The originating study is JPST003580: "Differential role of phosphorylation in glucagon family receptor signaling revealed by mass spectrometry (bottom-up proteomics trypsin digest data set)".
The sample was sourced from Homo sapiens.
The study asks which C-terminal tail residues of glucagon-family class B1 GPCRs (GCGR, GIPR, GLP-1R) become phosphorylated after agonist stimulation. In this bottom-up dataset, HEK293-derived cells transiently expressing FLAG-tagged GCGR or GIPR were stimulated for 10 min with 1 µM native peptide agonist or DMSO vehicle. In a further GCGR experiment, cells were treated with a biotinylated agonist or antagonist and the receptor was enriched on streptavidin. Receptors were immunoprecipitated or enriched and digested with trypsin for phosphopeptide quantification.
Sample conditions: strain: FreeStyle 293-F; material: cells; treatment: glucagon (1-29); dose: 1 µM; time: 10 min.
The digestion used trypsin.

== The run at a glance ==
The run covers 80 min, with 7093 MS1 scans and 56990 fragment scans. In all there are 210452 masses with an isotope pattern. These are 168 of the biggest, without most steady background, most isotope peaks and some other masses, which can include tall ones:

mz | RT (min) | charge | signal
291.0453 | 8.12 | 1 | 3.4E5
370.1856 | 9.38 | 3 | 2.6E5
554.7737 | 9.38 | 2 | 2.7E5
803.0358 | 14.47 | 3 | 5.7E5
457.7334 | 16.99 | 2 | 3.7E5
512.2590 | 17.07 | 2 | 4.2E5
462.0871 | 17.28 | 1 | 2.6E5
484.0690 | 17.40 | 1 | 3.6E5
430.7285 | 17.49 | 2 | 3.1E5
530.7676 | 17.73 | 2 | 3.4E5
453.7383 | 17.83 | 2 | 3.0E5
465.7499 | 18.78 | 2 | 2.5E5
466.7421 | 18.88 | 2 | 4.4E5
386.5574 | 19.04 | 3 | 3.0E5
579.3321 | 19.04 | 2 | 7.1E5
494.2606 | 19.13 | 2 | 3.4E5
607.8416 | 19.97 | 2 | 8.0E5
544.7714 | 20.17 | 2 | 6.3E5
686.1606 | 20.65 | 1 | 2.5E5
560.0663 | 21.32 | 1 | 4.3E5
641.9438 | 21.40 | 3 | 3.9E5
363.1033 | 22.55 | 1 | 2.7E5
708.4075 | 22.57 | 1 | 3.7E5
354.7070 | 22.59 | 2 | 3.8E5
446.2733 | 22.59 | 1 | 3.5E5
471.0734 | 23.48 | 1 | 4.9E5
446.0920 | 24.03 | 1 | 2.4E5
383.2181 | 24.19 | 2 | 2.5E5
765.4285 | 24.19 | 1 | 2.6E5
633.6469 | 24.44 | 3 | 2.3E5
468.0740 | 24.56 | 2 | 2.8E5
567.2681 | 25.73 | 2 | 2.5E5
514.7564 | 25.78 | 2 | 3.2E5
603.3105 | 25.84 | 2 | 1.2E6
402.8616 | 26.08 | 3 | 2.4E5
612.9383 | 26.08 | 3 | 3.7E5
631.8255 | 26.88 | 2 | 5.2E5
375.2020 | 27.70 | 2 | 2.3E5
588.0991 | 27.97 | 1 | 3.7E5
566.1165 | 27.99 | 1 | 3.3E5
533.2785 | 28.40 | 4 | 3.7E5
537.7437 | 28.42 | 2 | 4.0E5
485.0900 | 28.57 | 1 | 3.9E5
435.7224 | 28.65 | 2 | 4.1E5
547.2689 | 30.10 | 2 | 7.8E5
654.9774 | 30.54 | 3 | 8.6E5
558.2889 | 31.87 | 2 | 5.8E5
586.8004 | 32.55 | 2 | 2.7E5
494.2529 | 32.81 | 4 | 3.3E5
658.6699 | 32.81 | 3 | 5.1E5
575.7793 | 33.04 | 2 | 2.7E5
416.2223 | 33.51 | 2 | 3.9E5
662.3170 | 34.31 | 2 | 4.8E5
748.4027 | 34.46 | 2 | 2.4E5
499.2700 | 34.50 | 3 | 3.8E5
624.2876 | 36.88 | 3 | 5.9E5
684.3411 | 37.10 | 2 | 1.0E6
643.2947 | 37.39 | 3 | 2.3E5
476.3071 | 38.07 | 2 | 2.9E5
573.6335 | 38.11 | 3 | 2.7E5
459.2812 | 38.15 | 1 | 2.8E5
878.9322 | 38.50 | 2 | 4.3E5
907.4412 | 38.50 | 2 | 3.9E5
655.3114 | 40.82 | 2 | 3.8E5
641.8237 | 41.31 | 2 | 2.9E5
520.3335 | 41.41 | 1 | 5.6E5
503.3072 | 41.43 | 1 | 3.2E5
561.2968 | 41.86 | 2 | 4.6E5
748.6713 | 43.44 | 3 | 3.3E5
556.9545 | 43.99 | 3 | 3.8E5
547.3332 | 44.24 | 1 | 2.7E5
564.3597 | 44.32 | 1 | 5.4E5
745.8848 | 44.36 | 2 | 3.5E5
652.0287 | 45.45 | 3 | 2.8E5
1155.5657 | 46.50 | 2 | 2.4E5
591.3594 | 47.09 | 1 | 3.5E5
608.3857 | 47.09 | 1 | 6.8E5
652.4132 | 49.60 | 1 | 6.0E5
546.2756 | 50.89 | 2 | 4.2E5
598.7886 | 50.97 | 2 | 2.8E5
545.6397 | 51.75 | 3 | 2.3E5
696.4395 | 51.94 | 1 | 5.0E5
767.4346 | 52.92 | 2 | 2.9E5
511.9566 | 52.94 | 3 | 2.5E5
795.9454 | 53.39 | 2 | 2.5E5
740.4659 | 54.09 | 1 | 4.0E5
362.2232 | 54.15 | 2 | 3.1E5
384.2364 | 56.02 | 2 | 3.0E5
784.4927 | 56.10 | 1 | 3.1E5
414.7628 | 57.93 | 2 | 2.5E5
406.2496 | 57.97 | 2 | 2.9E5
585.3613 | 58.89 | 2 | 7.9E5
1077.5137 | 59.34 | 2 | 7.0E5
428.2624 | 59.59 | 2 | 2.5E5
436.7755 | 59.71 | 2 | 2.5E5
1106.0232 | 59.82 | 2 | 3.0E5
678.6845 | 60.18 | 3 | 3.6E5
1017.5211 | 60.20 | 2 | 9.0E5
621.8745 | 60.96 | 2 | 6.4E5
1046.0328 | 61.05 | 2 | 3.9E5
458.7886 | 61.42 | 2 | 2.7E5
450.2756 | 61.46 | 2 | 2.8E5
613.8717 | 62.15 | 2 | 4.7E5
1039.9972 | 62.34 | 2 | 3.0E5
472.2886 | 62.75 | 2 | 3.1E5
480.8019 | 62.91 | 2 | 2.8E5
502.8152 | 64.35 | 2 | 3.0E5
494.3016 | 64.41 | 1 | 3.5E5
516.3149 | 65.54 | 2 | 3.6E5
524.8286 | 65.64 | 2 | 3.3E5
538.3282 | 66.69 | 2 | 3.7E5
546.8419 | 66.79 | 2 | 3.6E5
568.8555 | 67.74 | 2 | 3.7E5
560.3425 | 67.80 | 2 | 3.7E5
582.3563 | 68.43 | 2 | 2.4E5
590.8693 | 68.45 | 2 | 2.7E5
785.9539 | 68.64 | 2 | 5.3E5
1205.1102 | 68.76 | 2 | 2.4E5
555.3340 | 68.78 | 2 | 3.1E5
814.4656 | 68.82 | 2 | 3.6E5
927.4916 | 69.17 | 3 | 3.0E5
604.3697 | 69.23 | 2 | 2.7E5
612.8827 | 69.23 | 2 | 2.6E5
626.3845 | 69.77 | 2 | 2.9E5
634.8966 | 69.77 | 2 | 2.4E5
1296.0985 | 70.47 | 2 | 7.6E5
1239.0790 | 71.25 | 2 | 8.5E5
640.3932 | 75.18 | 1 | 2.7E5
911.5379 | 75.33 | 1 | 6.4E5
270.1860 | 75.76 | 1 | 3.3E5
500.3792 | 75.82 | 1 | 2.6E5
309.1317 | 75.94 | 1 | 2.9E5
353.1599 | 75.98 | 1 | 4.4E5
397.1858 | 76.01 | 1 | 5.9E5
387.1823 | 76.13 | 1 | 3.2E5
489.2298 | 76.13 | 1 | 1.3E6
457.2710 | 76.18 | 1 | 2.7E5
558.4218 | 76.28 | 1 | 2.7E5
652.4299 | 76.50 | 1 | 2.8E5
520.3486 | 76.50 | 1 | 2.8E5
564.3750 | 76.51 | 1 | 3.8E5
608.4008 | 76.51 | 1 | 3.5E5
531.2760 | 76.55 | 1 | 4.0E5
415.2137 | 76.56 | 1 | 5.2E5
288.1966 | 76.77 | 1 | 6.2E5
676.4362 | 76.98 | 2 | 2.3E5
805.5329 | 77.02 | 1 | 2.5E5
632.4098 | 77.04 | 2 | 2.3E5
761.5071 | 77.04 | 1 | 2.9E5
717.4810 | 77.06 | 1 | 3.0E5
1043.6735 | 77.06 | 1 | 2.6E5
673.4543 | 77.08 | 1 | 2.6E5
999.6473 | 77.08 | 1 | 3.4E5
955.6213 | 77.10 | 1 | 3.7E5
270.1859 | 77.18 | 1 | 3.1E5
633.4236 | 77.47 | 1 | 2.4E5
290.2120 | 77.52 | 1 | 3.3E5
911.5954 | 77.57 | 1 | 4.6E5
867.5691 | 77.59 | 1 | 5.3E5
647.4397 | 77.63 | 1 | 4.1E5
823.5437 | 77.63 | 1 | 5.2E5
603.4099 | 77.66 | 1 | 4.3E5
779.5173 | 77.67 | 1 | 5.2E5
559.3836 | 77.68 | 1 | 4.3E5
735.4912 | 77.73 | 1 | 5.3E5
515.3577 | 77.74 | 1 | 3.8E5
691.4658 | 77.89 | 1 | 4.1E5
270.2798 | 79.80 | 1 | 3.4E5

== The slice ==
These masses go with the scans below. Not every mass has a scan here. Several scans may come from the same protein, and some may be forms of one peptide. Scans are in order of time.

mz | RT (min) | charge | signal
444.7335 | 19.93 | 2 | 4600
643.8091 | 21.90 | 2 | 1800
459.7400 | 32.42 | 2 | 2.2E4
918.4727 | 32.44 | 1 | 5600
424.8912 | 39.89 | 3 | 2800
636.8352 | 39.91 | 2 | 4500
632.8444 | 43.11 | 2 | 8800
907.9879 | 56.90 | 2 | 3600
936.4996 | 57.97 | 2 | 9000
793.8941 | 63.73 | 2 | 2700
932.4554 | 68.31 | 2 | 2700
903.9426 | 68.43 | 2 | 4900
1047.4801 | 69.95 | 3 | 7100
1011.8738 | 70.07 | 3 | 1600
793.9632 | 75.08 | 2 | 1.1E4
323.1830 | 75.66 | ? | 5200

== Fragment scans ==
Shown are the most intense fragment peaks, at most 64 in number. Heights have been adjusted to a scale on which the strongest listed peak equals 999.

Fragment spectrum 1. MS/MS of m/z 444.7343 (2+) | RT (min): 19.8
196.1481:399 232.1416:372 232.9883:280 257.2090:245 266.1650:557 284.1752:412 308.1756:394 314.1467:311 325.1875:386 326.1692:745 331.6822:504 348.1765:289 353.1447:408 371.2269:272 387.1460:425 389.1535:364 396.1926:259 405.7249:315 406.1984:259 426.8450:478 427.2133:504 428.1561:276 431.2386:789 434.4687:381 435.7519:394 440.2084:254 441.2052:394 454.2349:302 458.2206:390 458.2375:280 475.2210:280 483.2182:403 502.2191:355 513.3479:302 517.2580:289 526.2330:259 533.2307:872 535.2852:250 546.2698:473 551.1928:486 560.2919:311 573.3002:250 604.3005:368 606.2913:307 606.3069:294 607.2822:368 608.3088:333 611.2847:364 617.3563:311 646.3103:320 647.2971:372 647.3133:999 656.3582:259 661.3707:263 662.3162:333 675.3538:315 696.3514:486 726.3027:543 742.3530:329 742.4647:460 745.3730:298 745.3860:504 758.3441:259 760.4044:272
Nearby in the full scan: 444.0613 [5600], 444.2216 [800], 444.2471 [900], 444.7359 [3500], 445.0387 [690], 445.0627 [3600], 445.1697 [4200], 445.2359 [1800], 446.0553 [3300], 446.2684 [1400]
Fragment matches: {"y2": 284.1752, "y3": 431.2386, "y4": 546.2698, "y5": 647.3133, "y6": 760.4044, "b4": 458.2206, "b6": 742.3530, "b3-H2O": 325.1875, "b3-NH3": 326.1692, "b4-H2O": 440.2084, "b4-NH3": 441.2052}
Candidate peptides:
1. QLTDFHK, 99%

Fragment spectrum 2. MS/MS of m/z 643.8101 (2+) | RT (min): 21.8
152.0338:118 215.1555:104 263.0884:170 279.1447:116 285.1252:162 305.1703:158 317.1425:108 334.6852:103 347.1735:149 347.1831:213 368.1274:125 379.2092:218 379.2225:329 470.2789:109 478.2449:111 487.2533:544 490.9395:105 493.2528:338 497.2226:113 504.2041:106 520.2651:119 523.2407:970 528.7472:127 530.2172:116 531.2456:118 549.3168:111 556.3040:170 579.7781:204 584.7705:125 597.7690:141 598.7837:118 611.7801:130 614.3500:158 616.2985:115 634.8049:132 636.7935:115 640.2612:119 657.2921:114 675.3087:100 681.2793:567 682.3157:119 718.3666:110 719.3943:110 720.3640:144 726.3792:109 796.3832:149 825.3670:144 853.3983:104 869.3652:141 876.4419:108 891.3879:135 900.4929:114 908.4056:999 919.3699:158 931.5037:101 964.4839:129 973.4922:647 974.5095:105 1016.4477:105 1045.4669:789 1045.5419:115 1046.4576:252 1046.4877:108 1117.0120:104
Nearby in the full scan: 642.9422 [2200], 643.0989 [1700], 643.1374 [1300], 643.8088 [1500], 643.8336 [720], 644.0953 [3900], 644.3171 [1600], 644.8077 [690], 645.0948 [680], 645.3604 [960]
Fragment matches: {"y5": 681.2793, "y7": 908.4056, "y8": 1045.4669, "y8++": 523.2407, "y9++": 579.7781, "b3": 379.2092, "b4": 493.2528, "b7": 853.3983, "y7-NH3": 891.3879, "precursor-H2O++": 634.8049}
Candidate peptides:
1. [Carbamidomethyl]-AIHNIC[Carbamidomethyl]SVC[Carbamidomethyl]R, 85%

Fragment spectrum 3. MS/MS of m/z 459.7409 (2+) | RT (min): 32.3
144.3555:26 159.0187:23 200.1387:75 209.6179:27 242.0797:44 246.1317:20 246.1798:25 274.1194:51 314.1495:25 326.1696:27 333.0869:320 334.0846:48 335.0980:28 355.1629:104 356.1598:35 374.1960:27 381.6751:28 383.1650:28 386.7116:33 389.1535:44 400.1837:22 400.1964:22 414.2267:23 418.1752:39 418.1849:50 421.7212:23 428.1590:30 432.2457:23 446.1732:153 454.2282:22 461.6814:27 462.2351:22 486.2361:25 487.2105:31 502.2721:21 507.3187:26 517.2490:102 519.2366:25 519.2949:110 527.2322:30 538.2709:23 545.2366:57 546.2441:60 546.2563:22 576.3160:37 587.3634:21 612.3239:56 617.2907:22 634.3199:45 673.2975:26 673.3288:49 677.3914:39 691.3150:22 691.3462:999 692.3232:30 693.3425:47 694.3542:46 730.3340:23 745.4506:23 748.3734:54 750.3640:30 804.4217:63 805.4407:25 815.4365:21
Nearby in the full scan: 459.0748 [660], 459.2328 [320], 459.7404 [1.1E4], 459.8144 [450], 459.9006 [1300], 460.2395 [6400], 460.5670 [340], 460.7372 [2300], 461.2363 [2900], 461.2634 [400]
Fragment matches: {"y2": 246.1798, "y4": 519.2949, "y5": 634.3199, "y6": 691.3462, "y7": 804.4217, "b4": 400.1837, "b6": 673.2975, "y4-NH3": 502.2721, "y5-NH3": 617.2907, "y6-H2O": 673.3288, "a2": 200.1387, "int. GDC[Carbamidomethyl]": 333.0869, "int. LGDC[Carbamidomethyl]": 446.1732}
Candidate peptides:
1. [Carbamidomethyl]-GLGDC[Carbamidomethyl]LVK, 90%

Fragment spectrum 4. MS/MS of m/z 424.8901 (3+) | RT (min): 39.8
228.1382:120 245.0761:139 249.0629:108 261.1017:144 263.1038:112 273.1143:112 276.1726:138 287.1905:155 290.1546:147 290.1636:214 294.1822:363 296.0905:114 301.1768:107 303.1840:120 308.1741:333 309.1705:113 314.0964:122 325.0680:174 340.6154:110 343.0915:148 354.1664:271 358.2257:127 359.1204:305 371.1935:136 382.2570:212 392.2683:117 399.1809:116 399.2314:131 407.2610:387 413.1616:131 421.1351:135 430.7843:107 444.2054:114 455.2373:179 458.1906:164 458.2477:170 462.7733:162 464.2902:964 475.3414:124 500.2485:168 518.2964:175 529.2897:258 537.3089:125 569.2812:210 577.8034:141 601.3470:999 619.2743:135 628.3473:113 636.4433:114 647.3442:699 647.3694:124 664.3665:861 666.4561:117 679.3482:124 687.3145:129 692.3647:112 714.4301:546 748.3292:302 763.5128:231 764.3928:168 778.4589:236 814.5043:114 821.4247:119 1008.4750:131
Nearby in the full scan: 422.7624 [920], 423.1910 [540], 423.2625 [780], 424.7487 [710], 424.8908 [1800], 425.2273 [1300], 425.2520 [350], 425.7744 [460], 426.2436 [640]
Fragment matches: {"y2": 294.1822, "y3": 407.2610, "y4": 464.2902, "y5": 601.3470, "y5++": 301.1768, "y6": 714.4301, "y9++": 529.2897, "y2-H2O": 276.1726, "y8-H2O++": 462.7733, "y10-NH3++": 577.8034, "b3-NH3": 314.0964, "int. IHG": 308.1741, "int. NDE": 359.1204, "int. NDEV": 458.1906}
Candidate peptides:
1. TNDEVIHGIFK, 99%

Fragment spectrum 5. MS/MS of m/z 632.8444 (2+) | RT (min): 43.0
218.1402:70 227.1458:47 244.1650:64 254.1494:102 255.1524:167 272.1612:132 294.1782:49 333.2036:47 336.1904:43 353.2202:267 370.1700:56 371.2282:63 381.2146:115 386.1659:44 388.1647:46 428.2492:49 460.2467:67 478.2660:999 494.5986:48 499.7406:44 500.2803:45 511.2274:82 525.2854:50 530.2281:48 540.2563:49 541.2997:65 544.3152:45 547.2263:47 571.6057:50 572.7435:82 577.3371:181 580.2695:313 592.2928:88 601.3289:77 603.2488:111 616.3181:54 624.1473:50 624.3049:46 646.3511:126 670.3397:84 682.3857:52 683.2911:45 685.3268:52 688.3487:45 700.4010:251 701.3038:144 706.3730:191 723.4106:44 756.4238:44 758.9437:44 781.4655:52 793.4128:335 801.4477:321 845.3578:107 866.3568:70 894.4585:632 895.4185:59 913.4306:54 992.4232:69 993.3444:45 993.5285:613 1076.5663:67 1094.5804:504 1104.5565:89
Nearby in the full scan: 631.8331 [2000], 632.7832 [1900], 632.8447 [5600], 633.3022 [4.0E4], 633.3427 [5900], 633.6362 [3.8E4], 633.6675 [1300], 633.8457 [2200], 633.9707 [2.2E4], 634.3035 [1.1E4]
Fragment matches: {"y3": 381.2146, "y4": 478.2660, "y5": 577.3371, "y6": 706.3730, "y7": 793.4128, "y8": 894.4585, "y9": 993.5285, "y10": 1094.5804, "b2": 272.1612, "b3": 371.2282, "b6": 688.3487, "y10-H2O": 1076.5663, "b2-H2O": 254.1494, "b3-H2O": 353.2202, "b5-H2O": 541.2997, "b6-H2O": 670.3397, "a2": 244.1650}
Candidate peptides:
1. [Carbamidomethyl]-ITVTSEVPFSK, 85%

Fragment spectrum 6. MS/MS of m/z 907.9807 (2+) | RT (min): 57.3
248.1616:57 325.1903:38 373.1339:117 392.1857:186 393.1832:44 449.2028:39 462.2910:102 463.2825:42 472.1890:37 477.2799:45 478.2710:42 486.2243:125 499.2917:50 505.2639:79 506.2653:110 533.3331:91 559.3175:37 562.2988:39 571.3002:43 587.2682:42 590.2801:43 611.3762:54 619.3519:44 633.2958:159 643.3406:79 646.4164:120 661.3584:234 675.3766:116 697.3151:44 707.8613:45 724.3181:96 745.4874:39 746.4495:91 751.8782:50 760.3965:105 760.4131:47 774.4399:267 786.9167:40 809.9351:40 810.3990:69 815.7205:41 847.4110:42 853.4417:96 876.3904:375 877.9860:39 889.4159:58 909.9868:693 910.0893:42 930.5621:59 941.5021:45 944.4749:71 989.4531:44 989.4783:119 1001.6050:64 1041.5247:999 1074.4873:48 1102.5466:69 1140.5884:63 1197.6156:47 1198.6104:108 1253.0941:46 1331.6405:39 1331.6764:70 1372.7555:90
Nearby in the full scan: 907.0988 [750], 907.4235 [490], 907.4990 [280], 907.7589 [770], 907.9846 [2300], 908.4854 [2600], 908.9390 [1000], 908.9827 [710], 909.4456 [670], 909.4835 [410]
Fragment matches: {"y8": 847.4110, "y9": 944.4749, "y10": 1041.5247, "y11": 1140.5884, "y12": 1197.6156, "b3": 392.1857, "b4": 505.2639, "b6": 675.3766, "b7": 774.4399, "a7": 746.4495, "int. ENE": 373.1339, "int. ENEL": 486.2243}
Candidate peptides:
1. LYDILGVPPGASENELK, 90%

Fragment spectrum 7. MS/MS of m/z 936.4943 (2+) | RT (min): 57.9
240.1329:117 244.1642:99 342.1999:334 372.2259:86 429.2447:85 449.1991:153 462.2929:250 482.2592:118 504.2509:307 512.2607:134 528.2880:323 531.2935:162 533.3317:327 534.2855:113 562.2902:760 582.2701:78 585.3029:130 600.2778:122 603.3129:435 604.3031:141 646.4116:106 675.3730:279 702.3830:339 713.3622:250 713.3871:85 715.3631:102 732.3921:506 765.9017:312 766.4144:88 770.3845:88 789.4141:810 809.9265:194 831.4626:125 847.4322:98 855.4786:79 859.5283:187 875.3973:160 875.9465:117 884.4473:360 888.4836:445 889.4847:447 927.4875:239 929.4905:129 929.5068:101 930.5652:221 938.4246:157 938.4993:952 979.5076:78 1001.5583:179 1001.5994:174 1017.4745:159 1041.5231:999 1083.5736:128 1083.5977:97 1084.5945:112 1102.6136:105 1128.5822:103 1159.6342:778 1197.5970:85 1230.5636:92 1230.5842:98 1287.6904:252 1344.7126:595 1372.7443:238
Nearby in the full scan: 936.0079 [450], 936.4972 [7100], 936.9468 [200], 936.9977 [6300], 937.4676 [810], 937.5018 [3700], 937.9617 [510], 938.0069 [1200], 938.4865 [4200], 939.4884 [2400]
Fragment matches: {"y8": 847.4322, "y10": 1041.5231, "y12": 1197.5970, "b3": 449.1991, "b4": 562.2902, "b5": 675.3730, "b6": 732.3921, "b7": 831.4626, "y10-H2O++": 512.2607, "precursor-H2O++": 927.4875}
Candidate peptides:
1. [Carbamidomethyl]-LYDILGVPPGASENELK, 40%

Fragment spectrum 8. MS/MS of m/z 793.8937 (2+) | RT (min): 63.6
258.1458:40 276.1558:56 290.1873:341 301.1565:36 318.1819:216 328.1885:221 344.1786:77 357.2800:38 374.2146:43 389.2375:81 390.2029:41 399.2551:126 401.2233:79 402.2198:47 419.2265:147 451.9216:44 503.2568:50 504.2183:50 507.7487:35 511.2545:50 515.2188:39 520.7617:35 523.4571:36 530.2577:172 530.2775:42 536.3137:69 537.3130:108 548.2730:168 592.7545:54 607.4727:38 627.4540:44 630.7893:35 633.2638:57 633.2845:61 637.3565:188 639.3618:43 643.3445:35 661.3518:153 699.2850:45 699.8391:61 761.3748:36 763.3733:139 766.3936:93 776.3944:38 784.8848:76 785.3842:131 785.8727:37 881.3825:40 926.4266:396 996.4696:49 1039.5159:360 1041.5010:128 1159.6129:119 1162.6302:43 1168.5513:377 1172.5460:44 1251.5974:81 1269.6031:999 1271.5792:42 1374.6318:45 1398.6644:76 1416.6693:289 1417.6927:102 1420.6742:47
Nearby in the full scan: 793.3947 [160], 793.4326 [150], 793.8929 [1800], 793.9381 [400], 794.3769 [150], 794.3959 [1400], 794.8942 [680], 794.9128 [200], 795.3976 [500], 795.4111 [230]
Fragment matches: {"y2": 276.1558, "y3": 389.2375, "y4": 536.3137, "y5": 637.3565, "y6": 766.3936, "y7": 926.4266, "y8": 1039.5159, "y9": 1168.5513, "y10": 1269.6031, "y11": 1416.6693, "b2": 318.1819, "b3": 419.2265, "b4": 548.2730, "b5": 661.3518, "y2-H2O": 258.1458, "y8-H2O++": 511.2545, "y10-H2O": 1251.5974, "y11-H2O": 1398.6644, "y11-H2O++": 699.8391, "b3-H2O": 401.2233, "b4-H2O": 530.2577, "b5-H2O": 643.3445, "a2": 290.1873, "precursor-H2O++": 784.8848, "precursor-NH3++": 785.3842, "int. TEL": 344.1786, "int. FLE": 390.2029}
Candidate peptides:
1. [Carbamidomethyl]-IFTELC[Carbamidomethyl]ETFLEK, 85%

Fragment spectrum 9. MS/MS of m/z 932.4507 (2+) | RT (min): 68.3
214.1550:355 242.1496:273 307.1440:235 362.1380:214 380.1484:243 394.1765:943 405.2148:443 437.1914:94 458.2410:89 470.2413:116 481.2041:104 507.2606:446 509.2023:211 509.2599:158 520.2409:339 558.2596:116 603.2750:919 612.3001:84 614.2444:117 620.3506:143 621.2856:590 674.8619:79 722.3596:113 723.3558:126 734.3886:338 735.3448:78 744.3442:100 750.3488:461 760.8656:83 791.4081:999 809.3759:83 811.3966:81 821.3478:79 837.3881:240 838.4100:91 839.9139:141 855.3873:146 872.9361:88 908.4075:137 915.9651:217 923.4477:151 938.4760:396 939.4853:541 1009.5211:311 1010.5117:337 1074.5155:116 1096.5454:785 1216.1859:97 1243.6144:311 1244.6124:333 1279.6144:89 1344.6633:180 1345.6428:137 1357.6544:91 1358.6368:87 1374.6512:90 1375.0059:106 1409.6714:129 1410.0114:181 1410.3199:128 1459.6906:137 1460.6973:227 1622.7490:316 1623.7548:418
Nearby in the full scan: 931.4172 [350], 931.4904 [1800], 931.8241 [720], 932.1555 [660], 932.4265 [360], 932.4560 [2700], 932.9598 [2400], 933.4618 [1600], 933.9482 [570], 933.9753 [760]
Fragment matches: {"y2": 307.1440, "y3": 394.1765, "y4": 507.2606, "y5": 620.3506, "y6": 734.3886, "y7": 791.4081, "y8": 938.4760, "y9": 1009.5211, "y10": 1096.5454, "y11": 1243.6144, "y12": 1344.6633, "y13": 1459.6906, "y14": 1622.7490, "b2": 242.1496, "b3": 405.2148, "b4": 520.2409, "b5": 621.2856, "b7": 855.3873, "b12": 1357.6544, "b5-H2O": 603.2750, "b6-H2O": 750.3488, "b8-H2O": 908.4075, "a2": 214.1550, "precursor-H2O++": 923.4477, "int. YDT-H2O": 362.1380, "int. YDT": 380.1484, "y11 isotope": 1244.6124, "y13 isotope": 1460.6973, "y14 isotope": 1623.7548}
Candidate peptides:
1. [Carbamidomethyl]-ALYDTFSAFGNILSC[Carbamidomethyl]K, 75%

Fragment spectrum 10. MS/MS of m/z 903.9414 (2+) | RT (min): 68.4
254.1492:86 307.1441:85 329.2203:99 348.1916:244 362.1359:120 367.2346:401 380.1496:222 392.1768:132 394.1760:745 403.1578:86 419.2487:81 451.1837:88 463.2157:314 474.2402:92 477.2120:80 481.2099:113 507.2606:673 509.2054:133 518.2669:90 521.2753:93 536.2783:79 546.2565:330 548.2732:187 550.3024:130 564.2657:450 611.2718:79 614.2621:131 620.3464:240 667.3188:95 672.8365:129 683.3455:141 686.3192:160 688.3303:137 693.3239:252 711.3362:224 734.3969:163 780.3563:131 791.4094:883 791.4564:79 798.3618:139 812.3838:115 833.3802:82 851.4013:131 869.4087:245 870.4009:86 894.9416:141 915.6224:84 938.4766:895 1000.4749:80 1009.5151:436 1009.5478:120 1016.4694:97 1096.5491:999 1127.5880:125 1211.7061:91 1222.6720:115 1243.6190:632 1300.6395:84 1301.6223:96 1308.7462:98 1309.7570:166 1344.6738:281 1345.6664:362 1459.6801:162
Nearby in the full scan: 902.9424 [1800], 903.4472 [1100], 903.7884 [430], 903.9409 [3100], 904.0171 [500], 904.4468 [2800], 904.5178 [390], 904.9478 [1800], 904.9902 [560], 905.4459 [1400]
Fragment matches: {"y2": 307.1441, "y3": 394.1760, "y4": 507.2606, "y5": 620.3464, "y6": 734.3969, "y7": 791.4094, "y8": 938.4766, "y9": 1009.5151, "y10": 1096.5491, "y11": 1243.6190, "y12": 1344.6738, "y12++": 672.8365, "y13": 1459.6801, "b3": 348.1916, "b4": 463.2157, "b5": 564.2657, "b6": 711.3362, "b7": 798.3618, "b8": 869.4087, "b9": 1016.4694, "b12": 1300.6395, "b5-H2O": 546.2565, "b6-H2O": 693.3239, "b7-H2O": 780.3563, "b8-H2O": 851.4013, "a6": 683.3455, "precursor-H2O++": 894.9416, "int. DTFS": 451.1837, "int. ILSC[Carbamidomethyl]": 474.2402, "y12 isotope": 1345.6664}
Candidate peptides:
1. ALYDTFSAFGNILSC[Carbamidomethyl]K, 99%

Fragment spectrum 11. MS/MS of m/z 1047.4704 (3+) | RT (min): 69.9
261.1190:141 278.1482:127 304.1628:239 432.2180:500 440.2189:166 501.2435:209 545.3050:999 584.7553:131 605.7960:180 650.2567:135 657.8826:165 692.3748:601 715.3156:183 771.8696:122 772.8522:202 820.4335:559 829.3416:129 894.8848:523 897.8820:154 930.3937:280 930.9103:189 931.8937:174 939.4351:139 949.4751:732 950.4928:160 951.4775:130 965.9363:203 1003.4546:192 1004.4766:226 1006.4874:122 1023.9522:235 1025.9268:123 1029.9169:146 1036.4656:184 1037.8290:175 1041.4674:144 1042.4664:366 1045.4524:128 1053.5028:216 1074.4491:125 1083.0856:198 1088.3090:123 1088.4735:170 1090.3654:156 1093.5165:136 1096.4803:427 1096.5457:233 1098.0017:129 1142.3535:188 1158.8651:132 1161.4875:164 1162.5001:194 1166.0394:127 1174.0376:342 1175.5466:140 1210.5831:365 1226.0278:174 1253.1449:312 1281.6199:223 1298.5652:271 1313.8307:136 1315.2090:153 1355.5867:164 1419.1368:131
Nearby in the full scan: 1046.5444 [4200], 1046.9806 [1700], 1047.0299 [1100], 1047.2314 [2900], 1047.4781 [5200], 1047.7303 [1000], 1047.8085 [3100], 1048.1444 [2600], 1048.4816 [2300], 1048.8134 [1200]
Fragment matches: {"y2": 304.1628, "y3": 432.2180, "y4": 545.3050, "y5": 692.3748, "y6": 820.4335, "y7": 949.4751, "y8": 1096.5457, "y9": 1210.5831, "y9++": 605.7960, "y10": 1281.6199, "b12++": 715.3156, "b15++": 894.8848, "b16++": 930.3937, "b19++": 1096.4803, "b22++": 1298.5652, "b24++": 1419.1368, "a2": 278.1482, "precursor-H2O+++": 1041.4674}
Candidate peptides:
1. [Carbamidomethyl]-FTLDC[Carbamidomethyl]THPVEDGIMDAANFEQFLQER, 25%
2. FTLDC[Carbamidomethyl]TH[Carbamidomethyl]PVEDGIMDAANFEQFLQER, 5%
The fragments leave the site open.

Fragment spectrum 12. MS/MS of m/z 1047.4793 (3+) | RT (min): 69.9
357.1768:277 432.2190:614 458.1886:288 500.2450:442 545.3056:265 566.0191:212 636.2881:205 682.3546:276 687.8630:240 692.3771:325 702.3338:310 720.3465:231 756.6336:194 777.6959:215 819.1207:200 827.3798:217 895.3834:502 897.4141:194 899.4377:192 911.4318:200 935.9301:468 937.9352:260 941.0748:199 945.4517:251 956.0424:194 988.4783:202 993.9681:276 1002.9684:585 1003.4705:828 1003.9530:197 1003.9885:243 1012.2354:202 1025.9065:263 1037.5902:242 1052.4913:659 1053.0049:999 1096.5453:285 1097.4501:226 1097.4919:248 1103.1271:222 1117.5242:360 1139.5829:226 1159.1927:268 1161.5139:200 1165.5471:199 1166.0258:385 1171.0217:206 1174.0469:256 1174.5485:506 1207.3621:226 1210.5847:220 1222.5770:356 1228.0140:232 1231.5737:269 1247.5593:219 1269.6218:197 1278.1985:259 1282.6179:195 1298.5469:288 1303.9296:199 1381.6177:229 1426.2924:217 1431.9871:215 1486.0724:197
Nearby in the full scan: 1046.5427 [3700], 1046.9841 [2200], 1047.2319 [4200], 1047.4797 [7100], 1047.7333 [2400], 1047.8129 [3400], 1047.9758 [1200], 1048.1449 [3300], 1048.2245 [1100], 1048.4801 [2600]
Fragment matches: {"y3": 432.2190, "y4": 545.3056, "y5": 692.3771, "y8": 1096.5453, "y9": 1210.5847, "b22++": 1298.5469}
Candidate peptides:
1. [Carbamidomethyl]-FTLDC[Carbamidomethyl]THPVEDGIMDAANFEQFLQER, 40%

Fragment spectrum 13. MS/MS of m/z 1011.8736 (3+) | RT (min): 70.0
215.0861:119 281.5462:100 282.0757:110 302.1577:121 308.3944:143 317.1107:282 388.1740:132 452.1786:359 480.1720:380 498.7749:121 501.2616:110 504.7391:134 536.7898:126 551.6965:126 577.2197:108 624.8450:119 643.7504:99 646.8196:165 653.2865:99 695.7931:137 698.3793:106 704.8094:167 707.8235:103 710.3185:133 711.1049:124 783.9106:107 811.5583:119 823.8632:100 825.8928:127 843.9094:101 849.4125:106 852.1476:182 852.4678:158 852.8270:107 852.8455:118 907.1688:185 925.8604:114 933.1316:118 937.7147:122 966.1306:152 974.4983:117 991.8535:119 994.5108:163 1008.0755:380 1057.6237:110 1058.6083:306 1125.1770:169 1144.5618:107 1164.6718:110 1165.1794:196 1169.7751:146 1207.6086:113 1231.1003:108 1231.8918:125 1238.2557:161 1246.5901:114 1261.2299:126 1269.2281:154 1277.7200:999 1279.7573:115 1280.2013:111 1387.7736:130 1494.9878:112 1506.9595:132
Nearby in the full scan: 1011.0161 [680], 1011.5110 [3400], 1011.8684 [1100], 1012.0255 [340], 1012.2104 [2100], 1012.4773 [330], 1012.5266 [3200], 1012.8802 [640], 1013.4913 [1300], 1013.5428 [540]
Fragment matches: {"y18++": 1008.0755, "y19++": 1057.6237, "y21++": 1164.6718, "y23++": 1277.7200, "y25++": 1387.7736, "b3": 317.1107, "b4": 480.1720, "b5": 577.2197, "b11": 1246.5901, "y23-NH3++": 1269.2281, "a4": 452.1786, "y21++ isotope": 1165.1794}
Candidate peptides:
1. [Carbamidomethyl]-DSGYPETLVNLIVLSQHLGKPPEVTNR, 35%

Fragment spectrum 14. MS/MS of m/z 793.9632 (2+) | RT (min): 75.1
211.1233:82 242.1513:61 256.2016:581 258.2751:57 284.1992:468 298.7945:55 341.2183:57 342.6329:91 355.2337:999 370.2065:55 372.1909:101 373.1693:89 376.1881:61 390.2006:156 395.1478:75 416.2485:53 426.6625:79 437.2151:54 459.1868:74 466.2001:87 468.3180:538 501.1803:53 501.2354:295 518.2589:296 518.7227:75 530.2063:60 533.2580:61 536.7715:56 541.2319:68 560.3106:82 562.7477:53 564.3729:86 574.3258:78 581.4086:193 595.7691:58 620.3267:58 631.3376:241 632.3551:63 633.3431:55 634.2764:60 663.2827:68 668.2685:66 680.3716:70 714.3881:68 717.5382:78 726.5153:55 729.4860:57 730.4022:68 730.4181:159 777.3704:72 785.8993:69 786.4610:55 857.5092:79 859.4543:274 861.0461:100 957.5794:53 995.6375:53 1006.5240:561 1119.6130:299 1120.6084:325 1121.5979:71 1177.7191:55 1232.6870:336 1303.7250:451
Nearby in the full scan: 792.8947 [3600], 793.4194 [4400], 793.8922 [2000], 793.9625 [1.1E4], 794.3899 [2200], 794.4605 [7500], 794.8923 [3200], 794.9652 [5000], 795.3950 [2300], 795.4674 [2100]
Fragment matches: {"y3": 390.2006, "y4": 518.2589, "y5": 631.3376, "y6": 730.4022, "y7": 859.4543, "y8": 1006.5240, "y9": 1119.6130, "y9++": 560.3106, "y10": 1232.6870, "y11": 1303.7250, "b2": 284.1992, "b3": 355.2337, "b4": 468.3180, "b5": 581.4086, "b7": 857.5092, "y3-H2O": 372.1909, "y3-NH3": 373.1693, "y4-NH3": 501.2354, "a2": 256.2016, "int. LQ": 242.1513, "int. VLQ": 341.2183, "int. LQQ": 370.2065, "int. FEV": 376.1881, "y9 isotope": 1120.6084}
Candidate peptides:
1. [Carbamidomethyl]-LLALLFEVLQQDK, 70%

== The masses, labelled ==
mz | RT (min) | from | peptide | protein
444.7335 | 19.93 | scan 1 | QLTDFHK | TNPO3
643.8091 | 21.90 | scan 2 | [Carbamidomethyl]-AIHNIC[Carbamidomethyl]SVC[Carbamidomethyl]R | TNPO3
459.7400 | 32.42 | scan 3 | [Carbamidomethyl]-GLGDC[Carbamidomethyl]LVK | SLC25A5 (or a close relative)
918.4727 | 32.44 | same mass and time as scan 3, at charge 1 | [Carbamidomethyl]-GLGDC[Carbamidomethyl]LVK | SLC25A5 (or a close relative)
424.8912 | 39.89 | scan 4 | TNDEVIHGIFK | TNPO3
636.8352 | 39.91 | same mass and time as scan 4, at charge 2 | TNDEVIHGIFK | TNPO3
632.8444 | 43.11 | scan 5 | [Carbamidomethyl]-ITVTSEVPFSK | RPL22
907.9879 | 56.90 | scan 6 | LYDILGVPPGASENELK | DNAJA2
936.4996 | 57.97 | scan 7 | [Carbamidomethyl]-LYDILGVPPGASENELK (only a guess) | DNAJA2, if the peptide is right
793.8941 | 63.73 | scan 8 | [Carbamidomethyl]-IFTELC[Carbamidomethyl]ETFLEK | TNPO3
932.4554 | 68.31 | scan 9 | [Carbamidomethyl]-ALYDTFSAFGNILSC[Carbamidomethyl]K (uncertain) | PABPC1 (or a close relative), if the peptide is right
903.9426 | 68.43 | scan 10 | ALYDTFSAFGNILSC[Carbamidomethyl]K | PABPC1 (or a close relative)
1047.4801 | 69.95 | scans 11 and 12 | [Carbamidomethyl]-FTLDC[Carbamidomethyl]THPVEDGIMDAANFEQFLQER (only a guess) | RPL22, if the peptide is right
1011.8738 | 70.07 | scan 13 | [Carbamidomethyl]-DSGYPETLVNLIVLSQHLGKPPEVTNR (only a guess) | COPE, if the peptide is right
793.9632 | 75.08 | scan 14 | [Carbamidomethyl]-LLALLFEVLQQDK (uncertain) | TNPO3, if the peptide is right
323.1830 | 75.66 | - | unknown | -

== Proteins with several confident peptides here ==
- Scans 1, 2, 4 and 8: 4 peptides of Transportin-3 (TNPO3, Q9Y5L0). These scans cover residues 298-309, 356-366, 522-531 and 894-900 of its 923 residues. Scan 14 may belong here too.